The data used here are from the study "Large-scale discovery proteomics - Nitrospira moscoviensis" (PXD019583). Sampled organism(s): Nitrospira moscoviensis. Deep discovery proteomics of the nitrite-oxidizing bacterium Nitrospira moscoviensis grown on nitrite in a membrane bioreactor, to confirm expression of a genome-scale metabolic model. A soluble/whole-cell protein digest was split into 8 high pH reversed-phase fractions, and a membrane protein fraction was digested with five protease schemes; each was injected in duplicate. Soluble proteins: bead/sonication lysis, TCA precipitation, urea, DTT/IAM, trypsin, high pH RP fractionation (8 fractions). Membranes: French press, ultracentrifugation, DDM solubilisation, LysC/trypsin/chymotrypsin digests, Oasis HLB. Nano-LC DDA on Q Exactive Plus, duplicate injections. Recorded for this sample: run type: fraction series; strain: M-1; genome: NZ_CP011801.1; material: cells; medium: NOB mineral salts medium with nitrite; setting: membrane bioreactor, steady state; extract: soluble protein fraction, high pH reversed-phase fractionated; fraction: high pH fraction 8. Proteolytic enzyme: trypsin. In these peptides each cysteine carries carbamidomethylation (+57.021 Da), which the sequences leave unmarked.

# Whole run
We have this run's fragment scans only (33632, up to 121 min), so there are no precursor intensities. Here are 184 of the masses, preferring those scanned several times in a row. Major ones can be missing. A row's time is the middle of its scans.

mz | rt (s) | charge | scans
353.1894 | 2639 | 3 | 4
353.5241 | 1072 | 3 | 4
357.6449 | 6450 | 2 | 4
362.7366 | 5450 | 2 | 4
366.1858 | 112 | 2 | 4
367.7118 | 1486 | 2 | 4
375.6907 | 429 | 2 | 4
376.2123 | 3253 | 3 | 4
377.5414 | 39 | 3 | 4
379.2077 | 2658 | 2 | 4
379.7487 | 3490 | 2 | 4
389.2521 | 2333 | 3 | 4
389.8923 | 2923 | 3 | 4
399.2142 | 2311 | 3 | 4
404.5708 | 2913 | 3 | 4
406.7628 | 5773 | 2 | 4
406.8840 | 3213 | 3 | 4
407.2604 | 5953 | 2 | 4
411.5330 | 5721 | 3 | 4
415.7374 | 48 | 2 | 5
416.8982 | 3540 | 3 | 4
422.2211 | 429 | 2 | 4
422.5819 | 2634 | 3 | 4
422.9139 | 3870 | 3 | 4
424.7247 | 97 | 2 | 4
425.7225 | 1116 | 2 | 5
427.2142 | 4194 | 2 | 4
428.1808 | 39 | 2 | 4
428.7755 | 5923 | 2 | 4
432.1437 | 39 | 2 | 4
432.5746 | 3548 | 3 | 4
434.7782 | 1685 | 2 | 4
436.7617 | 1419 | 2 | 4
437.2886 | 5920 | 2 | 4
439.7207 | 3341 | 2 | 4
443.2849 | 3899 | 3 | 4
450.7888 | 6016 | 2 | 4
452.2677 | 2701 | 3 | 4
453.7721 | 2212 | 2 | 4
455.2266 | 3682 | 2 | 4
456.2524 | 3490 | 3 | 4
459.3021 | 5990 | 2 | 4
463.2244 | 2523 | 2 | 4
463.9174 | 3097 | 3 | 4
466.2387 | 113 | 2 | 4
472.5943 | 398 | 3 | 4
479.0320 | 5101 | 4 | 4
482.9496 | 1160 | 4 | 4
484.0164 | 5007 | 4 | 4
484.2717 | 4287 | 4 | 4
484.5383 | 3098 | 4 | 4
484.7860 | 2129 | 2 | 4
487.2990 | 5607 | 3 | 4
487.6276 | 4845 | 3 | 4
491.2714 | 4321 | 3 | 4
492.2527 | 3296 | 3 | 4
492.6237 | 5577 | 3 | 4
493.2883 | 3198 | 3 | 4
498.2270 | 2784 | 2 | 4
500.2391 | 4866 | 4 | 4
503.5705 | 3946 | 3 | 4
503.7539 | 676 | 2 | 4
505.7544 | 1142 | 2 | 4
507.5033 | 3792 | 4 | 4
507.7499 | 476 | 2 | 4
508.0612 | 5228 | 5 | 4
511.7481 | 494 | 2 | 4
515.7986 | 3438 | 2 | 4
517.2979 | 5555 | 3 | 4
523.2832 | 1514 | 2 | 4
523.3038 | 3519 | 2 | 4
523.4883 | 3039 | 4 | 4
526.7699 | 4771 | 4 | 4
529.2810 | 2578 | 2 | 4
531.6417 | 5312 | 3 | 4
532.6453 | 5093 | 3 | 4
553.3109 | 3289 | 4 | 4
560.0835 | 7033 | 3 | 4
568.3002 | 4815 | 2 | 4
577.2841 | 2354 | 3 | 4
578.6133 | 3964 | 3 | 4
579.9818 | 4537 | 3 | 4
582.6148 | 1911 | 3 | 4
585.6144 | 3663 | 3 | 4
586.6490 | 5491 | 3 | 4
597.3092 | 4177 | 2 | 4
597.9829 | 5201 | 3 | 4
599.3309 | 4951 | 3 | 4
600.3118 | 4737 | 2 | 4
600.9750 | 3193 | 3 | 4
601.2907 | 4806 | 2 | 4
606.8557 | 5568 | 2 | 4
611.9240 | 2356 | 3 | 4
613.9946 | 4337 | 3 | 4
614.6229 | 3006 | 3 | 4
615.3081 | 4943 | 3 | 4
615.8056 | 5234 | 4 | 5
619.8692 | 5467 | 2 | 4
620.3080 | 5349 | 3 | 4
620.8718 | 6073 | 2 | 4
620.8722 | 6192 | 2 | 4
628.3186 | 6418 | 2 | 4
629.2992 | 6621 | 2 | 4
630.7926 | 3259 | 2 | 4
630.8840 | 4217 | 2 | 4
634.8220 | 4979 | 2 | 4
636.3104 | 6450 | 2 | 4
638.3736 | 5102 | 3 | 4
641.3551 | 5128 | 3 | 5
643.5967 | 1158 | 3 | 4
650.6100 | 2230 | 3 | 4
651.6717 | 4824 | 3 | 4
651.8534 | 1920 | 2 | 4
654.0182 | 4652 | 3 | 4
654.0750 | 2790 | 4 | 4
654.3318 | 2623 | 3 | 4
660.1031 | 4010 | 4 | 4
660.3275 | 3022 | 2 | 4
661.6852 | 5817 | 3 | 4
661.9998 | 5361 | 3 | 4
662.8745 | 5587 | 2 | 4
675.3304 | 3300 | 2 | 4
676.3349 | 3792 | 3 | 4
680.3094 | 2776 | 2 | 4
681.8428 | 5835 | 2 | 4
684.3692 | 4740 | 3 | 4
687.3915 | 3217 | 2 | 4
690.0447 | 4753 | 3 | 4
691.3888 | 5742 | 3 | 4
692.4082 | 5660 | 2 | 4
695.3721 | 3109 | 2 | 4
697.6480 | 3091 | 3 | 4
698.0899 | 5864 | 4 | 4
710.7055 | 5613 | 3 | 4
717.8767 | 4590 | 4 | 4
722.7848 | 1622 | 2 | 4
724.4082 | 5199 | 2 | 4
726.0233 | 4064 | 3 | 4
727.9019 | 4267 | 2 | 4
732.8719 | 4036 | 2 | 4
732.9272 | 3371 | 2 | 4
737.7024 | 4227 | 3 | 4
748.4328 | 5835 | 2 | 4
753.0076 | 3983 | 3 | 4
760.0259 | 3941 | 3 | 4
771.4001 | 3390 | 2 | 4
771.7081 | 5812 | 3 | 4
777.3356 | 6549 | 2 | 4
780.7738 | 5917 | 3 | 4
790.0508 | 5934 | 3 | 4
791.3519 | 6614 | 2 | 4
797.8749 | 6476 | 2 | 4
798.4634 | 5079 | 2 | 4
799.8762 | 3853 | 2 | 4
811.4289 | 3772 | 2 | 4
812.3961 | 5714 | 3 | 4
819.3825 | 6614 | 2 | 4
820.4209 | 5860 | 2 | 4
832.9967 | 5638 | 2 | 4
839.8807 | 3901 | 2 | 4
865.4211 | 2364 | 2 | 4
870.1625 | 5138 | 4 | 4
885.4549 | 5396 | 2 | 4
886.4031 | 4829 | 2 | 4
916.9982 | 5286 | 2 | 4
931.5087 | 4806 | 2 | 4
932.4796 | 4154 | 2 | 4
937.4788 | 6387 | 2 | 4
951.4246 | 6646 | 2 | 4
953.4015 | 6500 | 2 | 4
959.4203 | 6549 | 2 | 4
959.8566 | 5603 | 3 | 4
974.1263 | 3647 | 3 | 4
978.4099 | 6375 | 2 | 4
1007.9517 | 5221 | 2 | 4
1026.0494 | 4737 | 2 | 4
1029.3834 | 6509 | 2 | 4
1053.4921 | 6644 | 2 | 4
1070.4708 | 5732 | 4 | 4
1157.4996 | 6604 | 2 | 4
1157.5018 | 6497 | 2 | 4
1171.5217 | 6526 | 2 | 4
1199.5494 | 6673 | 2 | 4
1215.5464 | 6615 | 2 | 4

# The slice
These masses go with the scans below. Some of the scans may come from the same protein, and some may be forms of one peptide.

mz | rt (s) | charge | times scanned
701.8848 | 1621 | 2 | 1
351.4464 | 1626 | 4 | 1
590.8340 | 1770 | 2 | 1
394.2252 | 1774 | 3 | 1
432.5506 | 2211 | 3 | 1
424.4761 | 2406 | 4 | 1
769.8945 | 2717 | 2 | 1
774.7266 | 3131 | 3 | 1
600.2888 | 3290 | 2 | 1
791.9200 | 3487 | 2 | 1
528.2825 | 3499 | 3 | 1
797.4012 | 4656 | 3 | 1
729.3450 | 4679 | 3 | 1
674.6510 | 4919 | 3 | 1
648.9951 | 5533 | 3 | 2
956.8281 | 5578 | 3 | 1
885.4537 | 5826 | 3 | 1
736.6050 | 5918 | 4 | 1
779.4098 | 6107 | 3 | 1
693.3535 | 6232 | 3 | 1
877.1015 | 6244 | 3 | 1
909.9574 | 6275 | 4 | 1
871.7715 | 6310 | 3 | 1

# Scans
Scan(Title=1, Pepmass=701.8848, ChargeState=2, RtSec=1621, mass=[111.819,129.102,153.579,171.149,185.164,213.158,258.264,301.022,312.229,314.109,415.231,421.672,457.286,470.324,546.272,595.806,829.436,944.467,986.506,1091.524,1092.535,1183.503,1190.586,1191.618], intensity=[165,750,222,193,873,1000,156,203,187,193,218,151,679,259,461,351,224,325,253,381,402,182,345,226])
Peaks accounted for:
185.16	a2
213.16	b2
312.23	b3
415.23	y7(2+)
457.29	y4
546.27	y9(2+)
595.81	y10(2+)
829.44	y7
944.47	y8
1091.52	y9
1092.54	y9+i
1190.59	y10
Likeliest peptide: LVVFDKEDKGPR
Chance of being right: 90%

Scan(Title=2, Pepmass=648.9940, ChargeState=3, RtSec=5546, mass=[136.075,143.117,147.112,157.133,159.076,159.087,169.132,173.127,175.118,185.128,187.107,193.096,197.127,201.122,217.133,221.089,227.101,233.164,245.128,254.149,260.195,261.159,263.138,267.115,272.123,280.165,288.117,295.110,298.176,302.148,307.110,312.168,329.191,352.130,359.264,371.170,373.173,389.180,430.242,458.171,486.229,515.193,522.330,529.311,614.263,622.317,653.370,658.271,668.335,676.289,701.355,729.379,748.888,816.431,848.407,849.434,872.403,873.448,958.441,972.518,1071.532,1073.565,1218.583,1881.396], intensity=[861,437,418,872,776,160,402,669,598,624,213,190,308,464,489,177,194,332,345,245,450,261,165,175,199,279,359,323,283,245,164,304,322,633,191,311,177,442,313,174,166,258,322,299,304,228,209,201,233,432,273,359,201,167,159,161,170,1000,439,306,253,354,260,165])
Peaks accounted for:
136.08	immonium Y
147.11	y1
159.08	b2
260.20	y2
280.17	int. PVT-H2O
288.12	b3
298.18	int. PVT
302.15	int. PFG
352.13	int. GYM
359.26	y3
389.18	int. PFGS
458.17	int. YMY
486.23	int. PFGSP
515.19	int. GYMY
522.33	y4
653.37	y5
658.27	b7-H2O
676.29	b7
816.43	y6
872.40	b9
873.45	y7
972.52	y8
1073.57	y9
Likeliest peptide: TGEPFGSPVTVGYMYVLK
Chance of being right: 99%

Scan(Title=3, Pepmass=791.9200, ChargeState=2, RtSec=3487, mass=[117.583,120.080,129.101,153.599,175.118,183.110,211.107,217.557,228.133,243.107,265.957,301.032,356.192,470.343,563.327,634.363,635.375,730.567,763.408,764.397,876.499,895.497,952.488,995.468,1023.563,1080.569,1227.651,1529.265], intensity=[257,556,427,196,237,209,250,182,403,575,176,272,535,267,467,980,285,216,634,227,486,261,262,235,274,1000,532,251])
Peaks accounted for:
120.08	immonium F
129.10	y1-H2O
211.11	b2-NH3
228.13	b2
243.11	int. NQ
356.19	b3
563.33	y4
634.36	y5
763.41	y6
876.50	y7
1023.56	y8
1080.57	y9
1227.65	y10
Likeliest peptide: INQFGFIEAPYRK
Chance of being right: 99%

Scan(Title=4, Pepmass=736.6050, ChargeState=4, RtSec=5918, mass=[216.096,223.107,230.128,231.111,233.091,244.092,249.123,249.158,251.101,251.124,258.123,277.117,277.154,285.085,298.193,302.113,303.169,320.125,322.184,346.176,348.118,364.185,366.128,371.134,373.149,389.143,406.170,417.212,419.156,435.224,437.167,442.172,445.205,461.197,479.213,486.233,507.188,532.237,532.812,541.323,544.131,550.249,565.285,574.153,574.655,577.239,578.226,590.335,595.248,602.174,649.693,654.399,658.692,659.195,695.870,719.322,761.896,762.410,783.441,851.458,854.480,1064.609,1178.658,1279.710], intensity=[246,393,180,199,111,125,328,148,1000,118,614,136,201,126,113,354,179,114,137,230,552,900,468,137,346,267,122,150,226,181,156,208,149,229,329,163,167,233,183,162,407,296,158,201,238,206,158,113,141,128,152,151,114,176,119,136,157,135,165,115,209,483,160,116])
Peaks accounted for:
249.12	a2
277.12	b2
406.17	b3-H2O
532.81	y9(2+)
541.32	y4
654.40	y5
695.87	y12-NH3(2+)
761.90	y13(2+)
783.44	y6
854.48	y7
1064.61	y9
1178.66	y10
1279.71	y11
Likeliest peptide: EFFSSSQLSQFMDQTNPLAEITHKR via the M+2 peak
Chance of being right: 70%
Next best: EFFSSSQ[+0.9840]LSQFMDQTNPLAEITHKR via the M+1 peak (confidence 10%); EFFSSSQLSQ[+0.9840]FMDQTNPLAEITHKR via the M+1 peak (confidence 10%)
A deamidated peptide is hard to tell from a heavier isotope of the unmodified one.

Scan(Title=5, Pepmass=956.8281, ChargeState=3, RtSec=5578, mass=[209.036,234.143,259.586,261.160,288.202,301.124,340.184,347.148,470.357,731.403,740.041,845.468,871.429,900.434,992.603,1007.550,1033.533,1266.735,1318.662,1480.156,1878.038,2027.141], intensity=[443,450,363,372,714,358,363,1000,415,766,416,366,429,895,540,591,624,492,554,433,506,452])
Peaks accounted for:
234.14	y2
731.40	y7
900.43	b8
1007.55	y9
1318.66	b12
Likeliest peptide: GRVTDEIEFLSAIEGDKYIIAQANSK via the M+1 peak
Chance of being right: 60%

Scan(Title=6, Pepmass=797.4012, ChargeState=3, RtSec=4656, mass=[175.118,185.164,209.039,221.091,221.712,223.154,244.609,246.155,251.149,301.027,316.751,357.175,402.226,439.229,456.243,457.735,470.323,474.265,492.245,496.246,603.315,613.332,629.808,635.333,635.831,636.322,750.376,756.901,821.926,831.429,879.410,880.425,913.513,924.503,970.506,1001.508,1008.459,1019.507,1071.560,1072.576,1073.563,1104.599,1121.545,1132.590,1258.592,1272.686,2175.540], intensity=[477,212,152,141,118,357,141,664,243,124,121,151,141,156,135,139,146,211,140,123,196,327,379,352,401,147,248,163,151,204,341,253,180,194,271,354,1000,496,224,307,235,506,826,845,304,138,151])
Peaks accounted for:
175.12	y1
185.16	a2
223.15	int. IH-CO
246.16	y2
251.15	int. IH
439.23	int. TSIH
457.74	b8-H2O(2+)
474.27	y4
603.32	y5
613.33	b5
629.81	y10(2+)
635.33	b11(2+)
635.83	b11(2+)+i
750.38	y6
831.43	b7
879.41	y7
880.43	y15-H2O(2+)
1001.51	b9-H2O
1008.46	y8
1019.51	b9
1104.60	a10
1121.55	y9
1132.59	b10
1258.59	y10
Likeliest peptide: LVREDAFTSIHIEEFEVEAR
Chance of being right: 99%

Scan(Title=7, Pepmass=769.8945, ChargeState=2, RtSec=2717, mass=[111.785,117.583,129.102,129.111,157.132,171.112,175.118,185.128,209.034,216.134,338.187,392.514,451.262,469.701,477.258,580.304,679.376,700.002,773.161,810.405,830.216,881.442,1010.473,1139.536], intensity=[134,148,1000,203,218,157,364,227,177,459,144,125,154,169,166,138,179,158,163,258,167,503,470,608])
Peaks accounted for:
157.13	a2
175.12	y1
185.13	b2
216.13	int. SK
338.19	y2
451.26	y3
580.30	y4
679.38	y5
810.41	y6
881.44	y7
1010.47	y8
1139.54	y9
Likeliest peptide: IASKEEAMVEIYR
Chance of being right: 99%

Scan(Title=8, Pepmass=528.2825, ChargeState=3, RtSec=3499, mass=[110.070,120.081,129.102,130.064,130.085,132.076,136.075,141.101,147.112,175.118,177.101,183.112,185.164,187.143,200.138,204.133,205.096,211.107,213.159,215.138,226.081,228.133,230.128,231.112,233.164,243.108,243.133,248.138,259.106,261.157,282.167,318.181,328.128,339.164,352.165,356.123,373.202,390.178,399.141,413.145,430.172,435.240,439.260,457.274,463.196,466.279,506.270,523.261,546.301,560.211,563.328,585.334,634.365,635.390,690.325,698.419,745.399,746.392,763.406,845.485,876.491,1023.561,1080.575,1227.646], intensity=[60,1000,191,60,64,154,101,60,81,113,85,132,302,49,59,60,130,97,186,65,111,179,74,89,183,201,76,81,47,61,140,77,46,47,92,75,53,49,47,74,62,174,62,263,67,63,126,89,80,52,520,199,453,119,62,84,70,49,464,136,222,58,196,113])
The same neutral mass as scan 3, in a different charge state and at about the same time. The peaks in common include that scan's b2, y4, y5, y6, y7, y8, y9 and y10.
Peaks accounted for:
120.08	immonium F
129.10	y1-H2O
130.09	y1-NH3
136.08	immonium Y
147.11	y1
177.10	int. FG-CO
200.14	a2
205.10	int. FG
211.11	b2-NH3
215.14	int. IE-CO
228.13	b2
233.16	int. FI-CO
243.11	int. NQ
243.13	int. IE
261.16	int. FI
282.17	y4(2+)
318.18	int. GFI
339.16	b3-NH3
352.17	int. FGF
373.20	y6-H2O(2+)
390.18	int. NQF
466.28	y3
546.30	y4-NH3
563.33	y4
634.37	y5
690.33	b6-NH3
745.40	y6-H2O
763.41	y6
876.49	y7
1023.56	y8
1080.58	y9
1227.65	y10
Likeliest peptide: INQFGFIEAPYRK
Chance of being right: 99%

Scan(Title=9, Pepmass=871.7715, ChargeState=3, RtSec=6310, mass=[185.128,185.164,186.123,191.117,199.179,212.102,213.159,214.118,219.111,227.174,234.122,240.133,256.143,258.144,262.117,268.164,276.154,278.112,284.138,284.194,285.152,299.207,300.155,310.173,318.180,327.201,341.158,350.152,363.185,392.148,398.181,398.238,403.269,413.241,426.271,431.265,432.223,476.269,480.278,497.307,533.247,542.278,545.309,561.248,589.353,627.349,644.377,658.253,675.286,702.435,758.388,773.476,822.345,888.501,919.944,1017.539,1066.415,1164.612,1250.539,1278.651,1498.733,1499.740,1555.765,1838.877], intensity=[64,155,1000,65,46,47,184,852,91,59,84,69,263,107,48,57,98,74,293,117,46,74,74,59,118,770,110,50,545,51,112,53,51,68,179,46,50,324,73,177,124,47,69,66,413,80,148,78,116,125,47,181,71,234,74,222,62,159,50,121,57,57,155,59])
Peaks accounted for:
185.13	int. AI
185.16	int. VL-CO
186.12	a2
191.12	int. AF-CO
199.18	int. IL-CO
213.16	int. VL
214.12	b2
219.11	int. AF
227.17	int. IL
234.12	int. NF-CO
256.14	int. PW-CO
258.14	y2-H2O
262.12	int. NF
276.15	y2
278.11	int. YN
284.14	int. PW
284.19	int. LVA
299.21	a3
300.16	int. DAI
310.17	b3-NH3
318.18	int. VAF
327.20	b3
341.16	int. PWG
350.15	int. AFM
363.19	y3
398.18	int. PWGG
413.24	int. DAIL
426.27	b4
431.27	int. LVAF
476.27	y4
480.28	b5-NH3
497.31	b5
589.35	y5
627.35	b6-NH3
644.38	b6
675.29	int. PWGGYN
702.44	y6
758.39	b7-NH3
773.48	y7
888.50	y8
919.94	y16(2+)
1017.54	y9
1164.61	y10
1278.65	y11
1498.73	y13
1499.74	y13+i
1555.77	y14
1838.88	y16
Likeliest peptide: NVLVAFMPWGGYNFEDAILLSEK
Chance of being right: 99%

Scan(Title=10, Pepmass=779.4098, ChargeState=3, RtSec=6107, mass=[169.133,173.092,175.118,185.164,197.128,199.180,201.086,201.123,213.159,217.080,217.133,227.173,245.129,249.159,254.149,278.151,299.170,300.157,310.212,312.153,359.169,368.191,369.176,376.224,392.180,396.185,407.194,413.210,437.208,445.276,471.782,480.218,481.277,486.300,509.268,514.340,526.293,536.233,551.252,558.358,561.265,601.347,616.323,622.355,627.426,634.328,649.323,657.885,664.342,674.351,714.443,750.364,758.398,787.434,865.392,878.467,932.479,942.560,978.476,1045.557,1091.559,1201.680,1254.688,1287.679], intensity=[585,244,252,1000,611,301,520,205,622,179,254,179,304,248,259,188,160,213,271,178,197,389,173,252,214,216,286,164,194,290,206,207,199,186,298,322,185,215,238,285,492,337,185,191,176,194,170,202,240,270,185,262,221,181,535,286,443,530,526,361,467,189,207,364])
Peaks accounted for:
185.16	a2
213.16	b2
310.21	int. PVI
376.22	b3
392.18	int. YLD
407.19	y3
536.23	y4
649.32	y5
750.36	y6
758.40	b7-H2O
865.39	y7
978.48	y8
1091.56	y9
1287.68	y11
Likeliest peptide: VIYLDTATATPVILDTLEMEK
Chance of being right: 99%

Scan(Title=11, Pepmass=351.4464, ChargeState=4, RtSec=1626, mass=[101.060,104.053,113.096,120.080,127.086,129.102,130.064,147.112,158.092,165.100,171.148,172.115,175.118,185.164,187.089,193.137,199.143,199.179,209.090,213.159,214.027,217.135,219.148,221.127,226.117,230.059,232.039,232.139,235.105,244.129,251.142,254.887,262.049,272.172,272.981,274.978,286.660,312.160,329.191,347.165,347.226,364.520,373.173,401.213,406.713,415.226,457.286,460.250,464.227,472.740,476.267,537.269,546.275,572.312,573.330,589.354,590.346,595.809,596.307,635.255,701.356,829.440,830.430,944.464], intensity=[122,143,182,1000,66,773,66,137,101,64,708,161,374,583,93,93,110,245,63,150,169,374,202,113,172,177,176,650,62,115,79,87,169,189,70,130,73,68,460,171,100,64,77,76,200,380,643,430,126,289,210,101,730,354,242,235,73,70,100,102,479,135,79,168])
Same neutral mass as scan 1, in a different charge state and at about the same time. Recurring here: that scan's b2, y4, y7(2+), y9(2+) and y10(2+).
Peaks accounted for:
120.08	immonium F
158.09	y1-NH3
165.10	y3(2+)
171.15	int. VV-CO
175.12	y1
185.16	a2
199.14	int. VV
213.16	b2
244.13	int. DK
272.17	y2
286.66	y5(2+)
329.19	y3
364.52	y9(3+)
406.71	y7-NH3(2+)
415.23	y7(2+)
457.29	y4
464.23	y8-NH3(2+)
472.74	y8(2+)
537.27	y9-H2O(2+)
546.28	y9(2+)
572.31	y5
595.81	y10(2+)
596.31	y10(2+)+i
701.36	y6
Likeliest peptide: LVVFDKEDKGPR
Chance of being right: 99%

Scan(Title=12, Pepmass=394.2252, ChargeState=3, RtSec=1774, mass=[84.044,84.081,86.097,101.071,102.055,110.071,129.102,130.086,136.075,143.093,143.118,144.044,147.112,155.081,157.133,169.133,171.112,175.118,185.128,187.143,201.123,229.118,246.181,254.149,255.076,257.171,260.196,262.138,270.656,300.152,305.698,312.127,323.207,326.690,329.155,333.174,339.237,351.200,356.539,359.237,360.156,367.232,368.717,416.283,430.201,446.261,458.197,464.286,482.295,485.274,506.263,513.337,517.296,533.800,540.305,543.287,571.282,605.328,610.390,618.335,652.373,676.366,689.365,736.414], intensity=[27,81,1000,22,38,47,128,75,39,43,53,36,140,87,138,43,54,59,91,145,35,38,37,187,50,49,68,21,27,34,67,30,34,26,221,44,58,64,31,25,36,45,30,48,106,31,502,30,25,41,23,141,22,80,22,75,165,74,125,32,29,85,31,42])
Peaks accounted for:
84.04	immonium E-H2O
84.08	immonium K-NH3
86.10	immonium L/I
102.06	immonium E
129.10	y1-H2O
130.09	y1-NH3
147.11	y1
155.08	int. PG
254.15	int. PGV
257.17	y5(2+)
260.20	y2
305.70	y6(2+)
312.13	b3-NH3
329.16	b3
351.20	int. PPGV
367.23	int. PGVI
416.28	y4
430.20	a4
458.20	b4
464.29	int. PPGVI
513.34	y5
543.29	a5
571.28	b5
610.39	y6
Likeliest peptide: RGDELPPGVIK
Chance of being right: 99%

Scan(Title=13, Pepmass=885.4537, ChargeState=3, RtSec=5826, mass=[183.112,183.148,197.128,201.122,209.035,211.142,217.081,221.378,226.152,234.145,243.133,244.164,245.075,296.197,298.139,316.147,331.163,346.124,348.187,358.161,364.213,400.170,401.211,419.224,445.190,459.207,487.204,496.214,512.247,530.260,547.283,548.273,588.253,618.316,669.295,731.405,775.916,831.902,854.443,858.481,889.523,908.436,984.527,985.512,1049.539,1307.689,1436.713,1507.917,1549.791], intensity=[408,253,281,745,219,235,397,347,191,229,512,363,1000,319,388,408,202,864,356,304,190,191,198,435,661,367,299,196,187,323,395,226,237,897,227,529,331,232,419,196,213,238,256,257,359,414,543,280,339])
Peaks accounted for:
183.11	b2-H2O
201.12	b2
217.08	int. TD
234.15	y2
243.13	int. EI
245.08	int. DE
298.14	b3-H2O
316.15	b3
331.16	y3-NH3
346.12	int. TDE
348.19	y3
358.16	int. DEI
401.21	y4-H2O
419.22	y4
445.19	b4
459.21	int. TDEI
487.20	int. DEIE
530.26	y5-NH3
547.28	y5
618.32	y6
669.30	b6-H2O
731.41	y7
854.44	y16(2+)
984.53	y18(2+)
1307.69	y12
1436.71	y13
1549.79	y14
Likeliest peptide: VTDEIEFLSAIEGDKYIIAQANSK
Chance of being right: 99%

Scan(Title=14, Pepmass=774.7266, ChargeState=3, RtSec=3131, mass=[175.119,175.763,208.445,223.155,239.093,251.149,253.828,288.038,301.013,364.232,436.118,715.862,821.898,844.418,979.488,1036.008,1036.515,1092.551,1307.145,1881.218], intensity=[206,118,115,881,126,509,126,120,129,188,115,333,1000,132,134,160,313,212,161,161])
Peaks accounted for:
175.12	y1
223.16	a2
251.15	b2
364.23	b3
715.86	y11(2+)
821.90	y13(2+)
979.49	y16(2+)
1036.01	y17(2+)
1036.52	y17(2+)+i
1092.55	y18(2+)
Likeliest peptide: HIILSDPDEQKELEDVERR via the M+1 peak
Chance of being right: 90%

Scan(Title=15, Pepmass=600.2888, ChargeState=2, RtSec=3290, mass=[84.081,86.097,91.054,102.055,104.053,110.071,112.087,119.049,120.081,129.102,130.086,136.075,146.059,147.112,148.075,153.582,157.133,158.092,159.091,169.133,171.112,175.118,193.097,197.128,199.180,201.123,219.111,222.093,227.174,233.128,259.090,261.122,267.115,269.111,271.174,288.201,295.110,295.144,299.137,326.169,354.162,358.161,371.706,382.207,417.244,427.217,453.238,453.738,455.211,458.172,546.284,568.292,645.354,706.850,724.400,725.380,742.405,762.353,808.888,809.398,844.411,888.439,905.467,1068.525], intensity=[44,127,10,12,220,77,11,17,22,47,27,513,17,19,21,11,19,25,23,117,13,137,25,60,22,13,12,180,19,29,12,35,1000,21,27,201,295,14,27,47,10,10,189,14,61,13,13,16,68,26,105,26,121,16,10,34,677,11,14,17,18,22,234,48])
Peaks accounted for:
86.10	immonium L/I
102.06	immonium E
104.05	immonium M
112.09	immonium R-NH3
136.08	immonium Y
158.09	y1-NH3
169.13	int. PV-CO
175.12	y1
197.13	int. PV
233.13	int. YP-CO
259.09	int. EE
261.12	int. YP
267.12	a2
271.17	y2-NH3
288.20	y2
295.11	b2
326.17	int. PVE
358.16	int. VEE
371.71	y6(2+)
417.24	y3
453.24	y7(2+)
455.21	int. PVEE
458.17	b3
546.28	y4
568.29	int. PVEEI
645.35	y5
724.40	y6-H2O
725.38	y6-NH3
742.41	y6
888.44	y7-NH3
905.47	y7
1068.53	y8
Likeliest peptide: MYYPVEEIR
Chance of being right: 99%

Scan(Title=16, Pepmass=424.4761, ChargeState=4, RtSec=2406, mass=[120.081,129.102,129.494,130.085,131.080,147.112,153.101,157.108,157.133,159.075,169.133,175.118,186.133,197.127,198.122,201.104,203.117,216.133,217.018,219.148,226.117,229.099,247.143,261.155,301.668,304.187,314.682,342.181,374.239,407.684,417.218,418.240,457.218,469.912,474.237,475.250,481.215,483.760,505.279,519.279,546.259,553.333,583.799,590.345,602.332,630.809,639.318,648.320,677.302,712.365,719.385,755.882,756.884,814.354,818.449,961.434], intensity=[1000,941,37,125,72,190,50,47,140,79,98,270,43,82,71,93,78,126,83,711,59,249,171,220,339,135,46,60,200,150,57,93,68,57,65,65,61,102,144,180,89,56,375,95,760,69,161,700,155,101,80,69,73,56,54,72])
Peaks accounted for:
157.11	y1-H2O
157.13	a2
175.12	y1
304.19	y4(2+)
418.24	y6(2+)
475.25	y11(3+)
483.76	y7(2+)
519.28	y8(2+)
583.80	y9(2+)
639.32	y10-H2O(2+)
648.32	y10(2+)
712.37	y11(2+)
719.39	y5-NH3
755.88	y12(2+)
818.45	y6-NH3
Likeliest peptide: IASKEEAMVEIYRR
Chance of being right: 99%

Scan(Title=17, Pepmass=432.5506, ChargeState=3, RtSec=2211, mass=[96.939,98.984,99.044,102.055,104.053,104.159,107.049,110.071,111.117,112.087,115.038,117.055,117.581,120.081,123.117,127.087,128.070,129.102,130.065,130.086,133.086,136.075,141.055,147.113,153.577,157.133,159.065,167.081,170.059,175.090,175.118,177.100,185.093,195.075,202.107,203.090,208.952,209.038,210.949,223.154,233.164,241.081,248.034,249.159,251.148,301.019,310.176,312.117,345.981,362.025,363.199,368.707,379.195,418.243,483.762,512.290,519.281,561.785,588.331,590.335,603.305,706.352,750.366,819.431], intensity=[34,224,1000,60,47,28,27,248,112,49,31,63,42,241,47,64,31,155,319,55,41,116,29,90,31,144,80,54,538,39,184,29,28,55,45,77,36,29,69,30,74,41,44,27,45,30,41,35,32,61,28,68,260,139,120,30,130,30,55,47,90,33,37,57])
Against scan 16, this peptide measures about 399.25 Da lighter. Recurring here: that scan's y1, y6(2+), y7(2+) and y8(2+).
Peaks accounted for:
102.06	a1
104.05	immonium M
112.09	immonium R-NH3
136.08	immonium Y
175.12	y1
241.08	b2-H2O
312.12	b3-H2O
368.71	y5(2+)
418.24	y6(2+)
483.76	y7(2+)
519.28	y8(2+)
590.34	y4-NH3
Likeliest peptide: EEAMVEIYRR
Chance of being right: 99%

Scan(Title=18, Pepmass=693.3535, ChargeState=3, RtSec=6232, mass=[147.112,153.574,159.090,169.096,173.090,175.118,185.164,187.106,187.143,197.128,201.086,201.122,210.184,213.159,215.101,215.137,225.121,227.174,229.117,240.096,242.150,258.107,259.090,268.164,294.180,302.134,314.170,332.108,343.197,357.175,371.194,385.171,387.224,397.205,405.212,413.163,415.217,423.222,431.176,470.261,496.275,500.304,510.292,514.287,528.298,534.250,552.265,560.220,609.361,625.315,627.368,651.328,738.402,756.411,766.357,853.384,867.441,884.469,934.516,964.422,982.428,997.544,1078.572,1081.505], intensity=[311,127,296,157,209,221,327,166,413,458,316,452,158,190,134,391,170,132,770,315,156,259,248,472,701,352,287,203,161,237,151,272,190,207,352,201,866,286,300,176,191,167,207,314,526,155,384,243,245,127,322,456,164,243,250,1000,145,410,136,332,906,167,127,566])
Peaks accounted for:
147.11	y1
173.09	int. TA
185.16	int. IV-CO
187.11	int. DV-CO
187.14	a2
197.13	b2-H2O
201.09	int. AE
201.12	int. VE-CO
213.16	int. IV
215.10	int. DV
215.14	b2
229.12	int. VE
240.10	int. EQ-H2O
242.15	int. QI
258.11	int. EQ
259.09	int. EE
268.16	b3-H2O
294.18	y2
302.13	int. TAE
314.17	int. AEI
332.11	int. ESD
357.18	int. VEQ
371.19	int. EQI
387.22	a4
397.21	b4-H2O
405.21	y3-H2O
415.22	b4
423.22	y3
431.18	int. VESD
470.26	int. IVEQ
500.30	a5
510.29	b5-H2O
528.30	b5
534.25	y4-H2O
552.27	y4
609.36	b6-H2O
627.37	b6
651.33	y5
738.40	b7-H2O
756.41	b7
766.36	y6
853.38	y7
867.44	b8-NH3
884.47	b8
964.42	y8-H2O
982.43	y8
997.54	b9
1081.51	y9
Likeliest peptide: LTAEIVEQIVESDVEEFK
Chance of being right: 99%

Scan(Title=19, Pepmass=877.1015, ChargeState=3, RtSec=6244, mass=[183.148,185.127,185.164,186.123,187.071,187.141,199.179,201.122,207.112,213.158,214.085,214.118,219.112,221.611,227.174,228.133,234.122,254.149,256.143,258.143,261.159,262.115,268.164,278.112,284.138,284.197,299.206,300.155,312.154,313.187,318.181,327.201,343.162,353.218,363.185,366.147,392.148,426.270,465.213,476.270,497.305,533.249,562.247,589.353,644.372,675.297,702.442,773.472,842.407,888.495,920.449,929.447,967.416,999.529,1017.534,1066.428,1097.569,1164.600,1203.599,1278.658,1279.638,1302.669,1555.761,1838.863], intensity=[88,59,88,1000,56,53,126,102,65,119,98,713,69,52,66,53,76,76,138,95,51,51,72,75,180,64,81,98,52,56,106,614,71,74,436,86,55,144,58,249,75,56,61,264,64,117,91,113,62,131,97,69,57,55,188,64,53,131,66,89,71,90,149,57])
Relative to scan 9, the neutral mass is about 15.99 Da heavier. The peaks in common include that scan's y6, y7, y8, y9, y10, y11, y14 and y16.
Peaks accounted for:
185.13	int. AI
185.16	int. VL-CO
186.12	a2
187.07	int. DA
199.18	int. IL-CO
201.12	int. LS
213.16	int. VL
214.12	b2
219.11	int. AF
227.17	int. IL
234.12	int. NF-CO
256.14	int. PW-CO
258.14	y2-H2O
262.12	int. NF
278.11	int. YN
284.14	int. PW
284.20	int. LVA
299.21	a3
300.16	int. DAI
318.18	int. VAF
327.20	b3
363.19	y3
366.15	int. AFM[+15.9949]
426.27	b4
465.21	int. VAFM[+15.9949]
476.27	y4
497.31	b5
589.35	y5
644.37	b6
702.44	y6
773.47	y7
888.50	y8
999.53	y9-H2O
1017.53	y9
1164.60	y10
1278.66	y11
1555.76	y14
1838.86	y16
Likeliest peptide: NVLVAFM[+15.9949]PWGGYNFEDAILLSEK
Chance of being right: 99%

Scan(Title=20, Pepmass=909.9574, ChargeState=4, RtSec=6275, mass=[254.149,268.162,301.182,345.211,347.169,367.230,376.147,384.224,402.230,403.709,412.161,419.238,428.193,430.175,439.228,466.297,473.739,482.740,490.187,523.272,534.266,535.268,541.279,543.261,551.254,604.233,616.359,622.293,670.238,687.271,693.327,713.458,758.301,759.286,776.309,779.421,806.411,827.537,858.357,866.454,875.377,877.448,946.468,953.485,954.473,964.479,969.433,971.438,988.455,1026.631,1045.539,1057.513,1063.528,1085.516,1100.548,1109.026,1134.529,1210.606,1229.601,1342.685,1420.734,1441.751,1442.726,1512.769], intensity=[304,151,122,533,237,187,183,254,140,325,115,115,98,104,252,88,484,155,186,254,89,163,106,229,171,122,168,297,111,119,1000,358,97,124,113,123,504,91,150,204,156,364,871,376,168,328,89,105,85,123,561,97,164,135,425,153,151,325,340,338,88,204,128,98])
Peaks accounted for:
345.21	y3
347.17	b7(2+)
376.15	int. PDY
384.22	y4-H2O
402.23	y4
403.71	b8(2+)
439.23	b9(2+)
473.74	b10-H2O(2+)
482.74	b10(2+)
490.19	int. PDYN
523.27	b11-H2O(2+)
551.25	b5
604.23	int. PDYNN
616.36	y6
622.29	b6
693.33	b7
779.42	y7
806.41	b8
866.45	y8
877.45	b9
946.47	b10-H2O
953.49	y9
964.48	b10
1045.54	b11-H2O
1063.53	b11
1100.55	y10
1109.03	y20(2+)
1210.61	b12
1229.60	y11
1342.69	y12
1420.73	b14
1441.75	y13
1512.77	y14
Likeliest peptide: DHGLQAALASVFPIPDYNNTAVLEFSSYTLGTPK
Chance of being right: 99%

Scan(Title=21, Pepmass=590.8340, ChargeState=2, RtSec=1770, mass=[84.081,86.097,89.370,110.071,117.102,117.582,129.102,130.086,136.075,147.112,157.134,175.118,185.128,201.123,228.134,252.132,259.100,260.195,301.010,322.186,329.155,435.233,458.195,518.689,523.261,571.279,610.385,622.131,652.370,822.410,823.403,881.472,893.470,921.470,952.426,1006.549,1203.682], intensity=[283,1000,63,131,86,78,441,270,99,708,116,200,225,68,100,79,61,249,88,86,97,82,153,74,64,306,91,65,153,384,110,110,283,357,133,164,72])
The same neutral mass as scan 12, at another charge and at about the same time. Recurring here: scan 12's b3, b4, b5, y1, y2 and y6.
Peaks accounted for:
84.08	immonium K-NH3
86.10	immonium L/I
129.10	y1-H2O
130.09	y1-NH3
147.11	y1
252.13	int. PPG
260.20	y2
329.16	b3
458.20	b4
571.28	b5
610.39	y6
822.41	b8
921.47	b9
1006.55	y10-H2O
Likeliest peptide: RGDELPPGVIK
Chance of being right: 99%

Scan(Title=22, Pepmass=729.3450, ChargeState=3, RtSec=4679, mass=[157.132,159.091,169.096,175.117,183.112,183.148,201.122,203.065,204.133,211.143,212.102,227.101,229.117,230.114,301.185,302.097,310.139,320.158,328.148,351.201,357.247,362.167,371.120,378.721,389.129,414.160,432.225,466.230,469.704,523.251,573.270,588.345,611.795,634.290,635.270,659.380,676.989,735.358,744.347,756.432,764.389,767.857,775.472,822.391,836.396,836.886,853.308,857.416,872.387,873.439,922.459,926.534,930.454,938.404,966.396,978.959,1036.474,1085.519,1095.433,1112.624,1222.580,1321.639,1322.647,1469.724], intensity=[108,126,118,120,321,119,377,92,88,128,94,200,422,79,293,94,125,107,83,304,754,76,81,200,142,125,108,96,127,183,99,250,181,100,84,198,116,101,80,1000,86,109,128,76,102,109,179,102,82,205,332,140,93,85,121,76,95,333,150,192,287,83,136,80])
Peaks accounted for:
357.25	y3
775.47	y7
853.31	b6
966.40	b7
1095.43	b8
Likeliest peptide: YDERECLEQGMTFAVPLK
Chance of being right: 90%

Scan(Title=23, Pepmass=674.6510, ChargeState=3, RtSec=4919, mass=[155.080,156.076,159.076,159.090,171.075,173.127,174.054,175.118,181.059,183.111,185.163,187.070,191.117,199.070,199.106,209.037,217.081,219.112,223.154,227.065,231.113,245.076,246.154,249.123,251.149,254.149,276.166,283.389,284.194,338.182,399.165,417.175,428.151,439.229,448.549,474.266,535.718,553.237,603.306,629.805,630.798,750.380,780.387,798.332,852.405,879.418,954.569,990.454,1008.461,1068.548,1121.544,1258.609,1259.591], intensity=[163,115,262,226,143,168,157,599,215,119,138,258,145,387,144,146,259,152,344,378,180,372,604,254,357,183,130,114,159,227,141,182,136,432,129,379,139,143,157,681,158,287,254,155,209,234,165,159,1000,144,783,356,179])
Compared with scan 6, this peptide measures about 368.25 Da lighter. Shared peaks include that scan's y4, y5, y6, y7, y8, y9, y10 and y10(2+). Shifted by that mass: that scan's b5 to 245.08 (b2 here).
Peaks accounted for:
159.08	int. DA-CO
175.12	y1
187.07	int. DA
191.12	int. AF-CO
217.08	a2
219.11	int. AF
223.15	int. IH-CO
227.07	b2-H2O
231.11	int. FT-H2O
245.08	b2
246.15	y2
249.12	int. FT
251.15	int. IH
338.18	int. SIH
439.23	int. TSIH
474.27	y4
603.31	y5
629.81	y10(2+)
750.38	y6
780.39	y13(2+)
879.42	y7
990.45	y8-H2O
1008.46	y8
1121.54	y9
1258.61	y10
Likeliest peptide: EDAFTSIHIEEFEVEAR
Chance of being right: 99%

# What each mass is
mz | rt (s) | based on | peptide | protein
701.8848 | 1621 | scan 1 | LVVFDKEDKGPR | rpoB
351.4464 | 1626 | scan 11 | LVVFDKEDKGPR | rpoB
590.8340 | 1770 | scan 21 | RGDELPPGVIK | rpoB
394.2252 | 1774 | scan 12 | RGDELPPGVIK | rpoB
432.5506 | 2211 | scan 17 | EEAMVEIYRR | rpoB
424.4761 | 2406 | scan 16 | IASKEEAMVEIYRR | rpoB
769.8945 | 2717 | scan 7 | IASKEEAMVEIYR | rpoB
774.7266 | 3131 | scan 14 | HIILSDPDEQKELEDVERR via the M+1 peak | rpoB
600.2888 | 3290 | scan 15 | MYYPVEEIR | rpoB
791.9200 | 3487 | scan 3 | INQFGFIEAPYRK | rpoB
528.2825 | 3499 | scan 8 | INQFGFIEAPYRK | rpoB
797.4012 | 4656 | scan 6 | LVREDAFTSIHIEEFEVEAR | rpoB
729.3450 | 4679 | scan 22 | YDERECLEQGMTFAVPLK | rpoB
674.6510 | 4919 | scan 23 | EDAFTSIHIEEFEVEAR | rpoB
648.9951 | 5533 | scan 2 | TGEPFGSPVTVGYMYVLK | rpoB
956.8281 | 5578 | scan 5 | GRVTDEIEFLSAIEGDKYIIAQANSK via the M+1 peak (uncertain) | rpoB, if the peptide is right
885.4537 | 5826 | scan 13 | VTDEIEFLSAIEGDKYIIAQANSK | rpoB
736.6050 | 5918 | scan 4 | EFFSSSQLSQFMDQTNPLAEITHKR via the M+2 peak (uncertain) | rpoB
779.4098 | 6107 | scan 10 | VIYLDTATATPVILDTLEMEK | rpoB
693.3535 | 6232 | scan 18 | LTAEIVEQIVESDVEEFK | rpoB
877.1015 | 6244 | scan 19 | NVLVAFM[+15.9949]PWGGYNFEDAILLSEK | rpoB
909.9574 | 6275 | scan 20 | DHGLQAALASVFPIPDYNNTAVLEFSSYTLGTPK | rpoB
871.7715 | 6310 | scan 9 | NVLVAFMPWGGYNFEDAILLSEK | rpoB

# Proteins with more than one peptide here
- Scans 1, 2, 3, 4, 6, 7, 8, 9, 10, 11, 12, 13, 14, 15, 16, 17, 18, 19, 20, 21, 22 and 23: 18 peptides of DNA-directed RNA polymerase subunit beta (rpoB, A0A0K2GAJ6). These scans cover residues 50-101, 106-117, 229-237, 324-376, 511-535, 588-600, 606-629, 807-849, 1027-1045, 1066-1076 and 1191-1208 of its 1318 residues. Scan 5 may belong here too.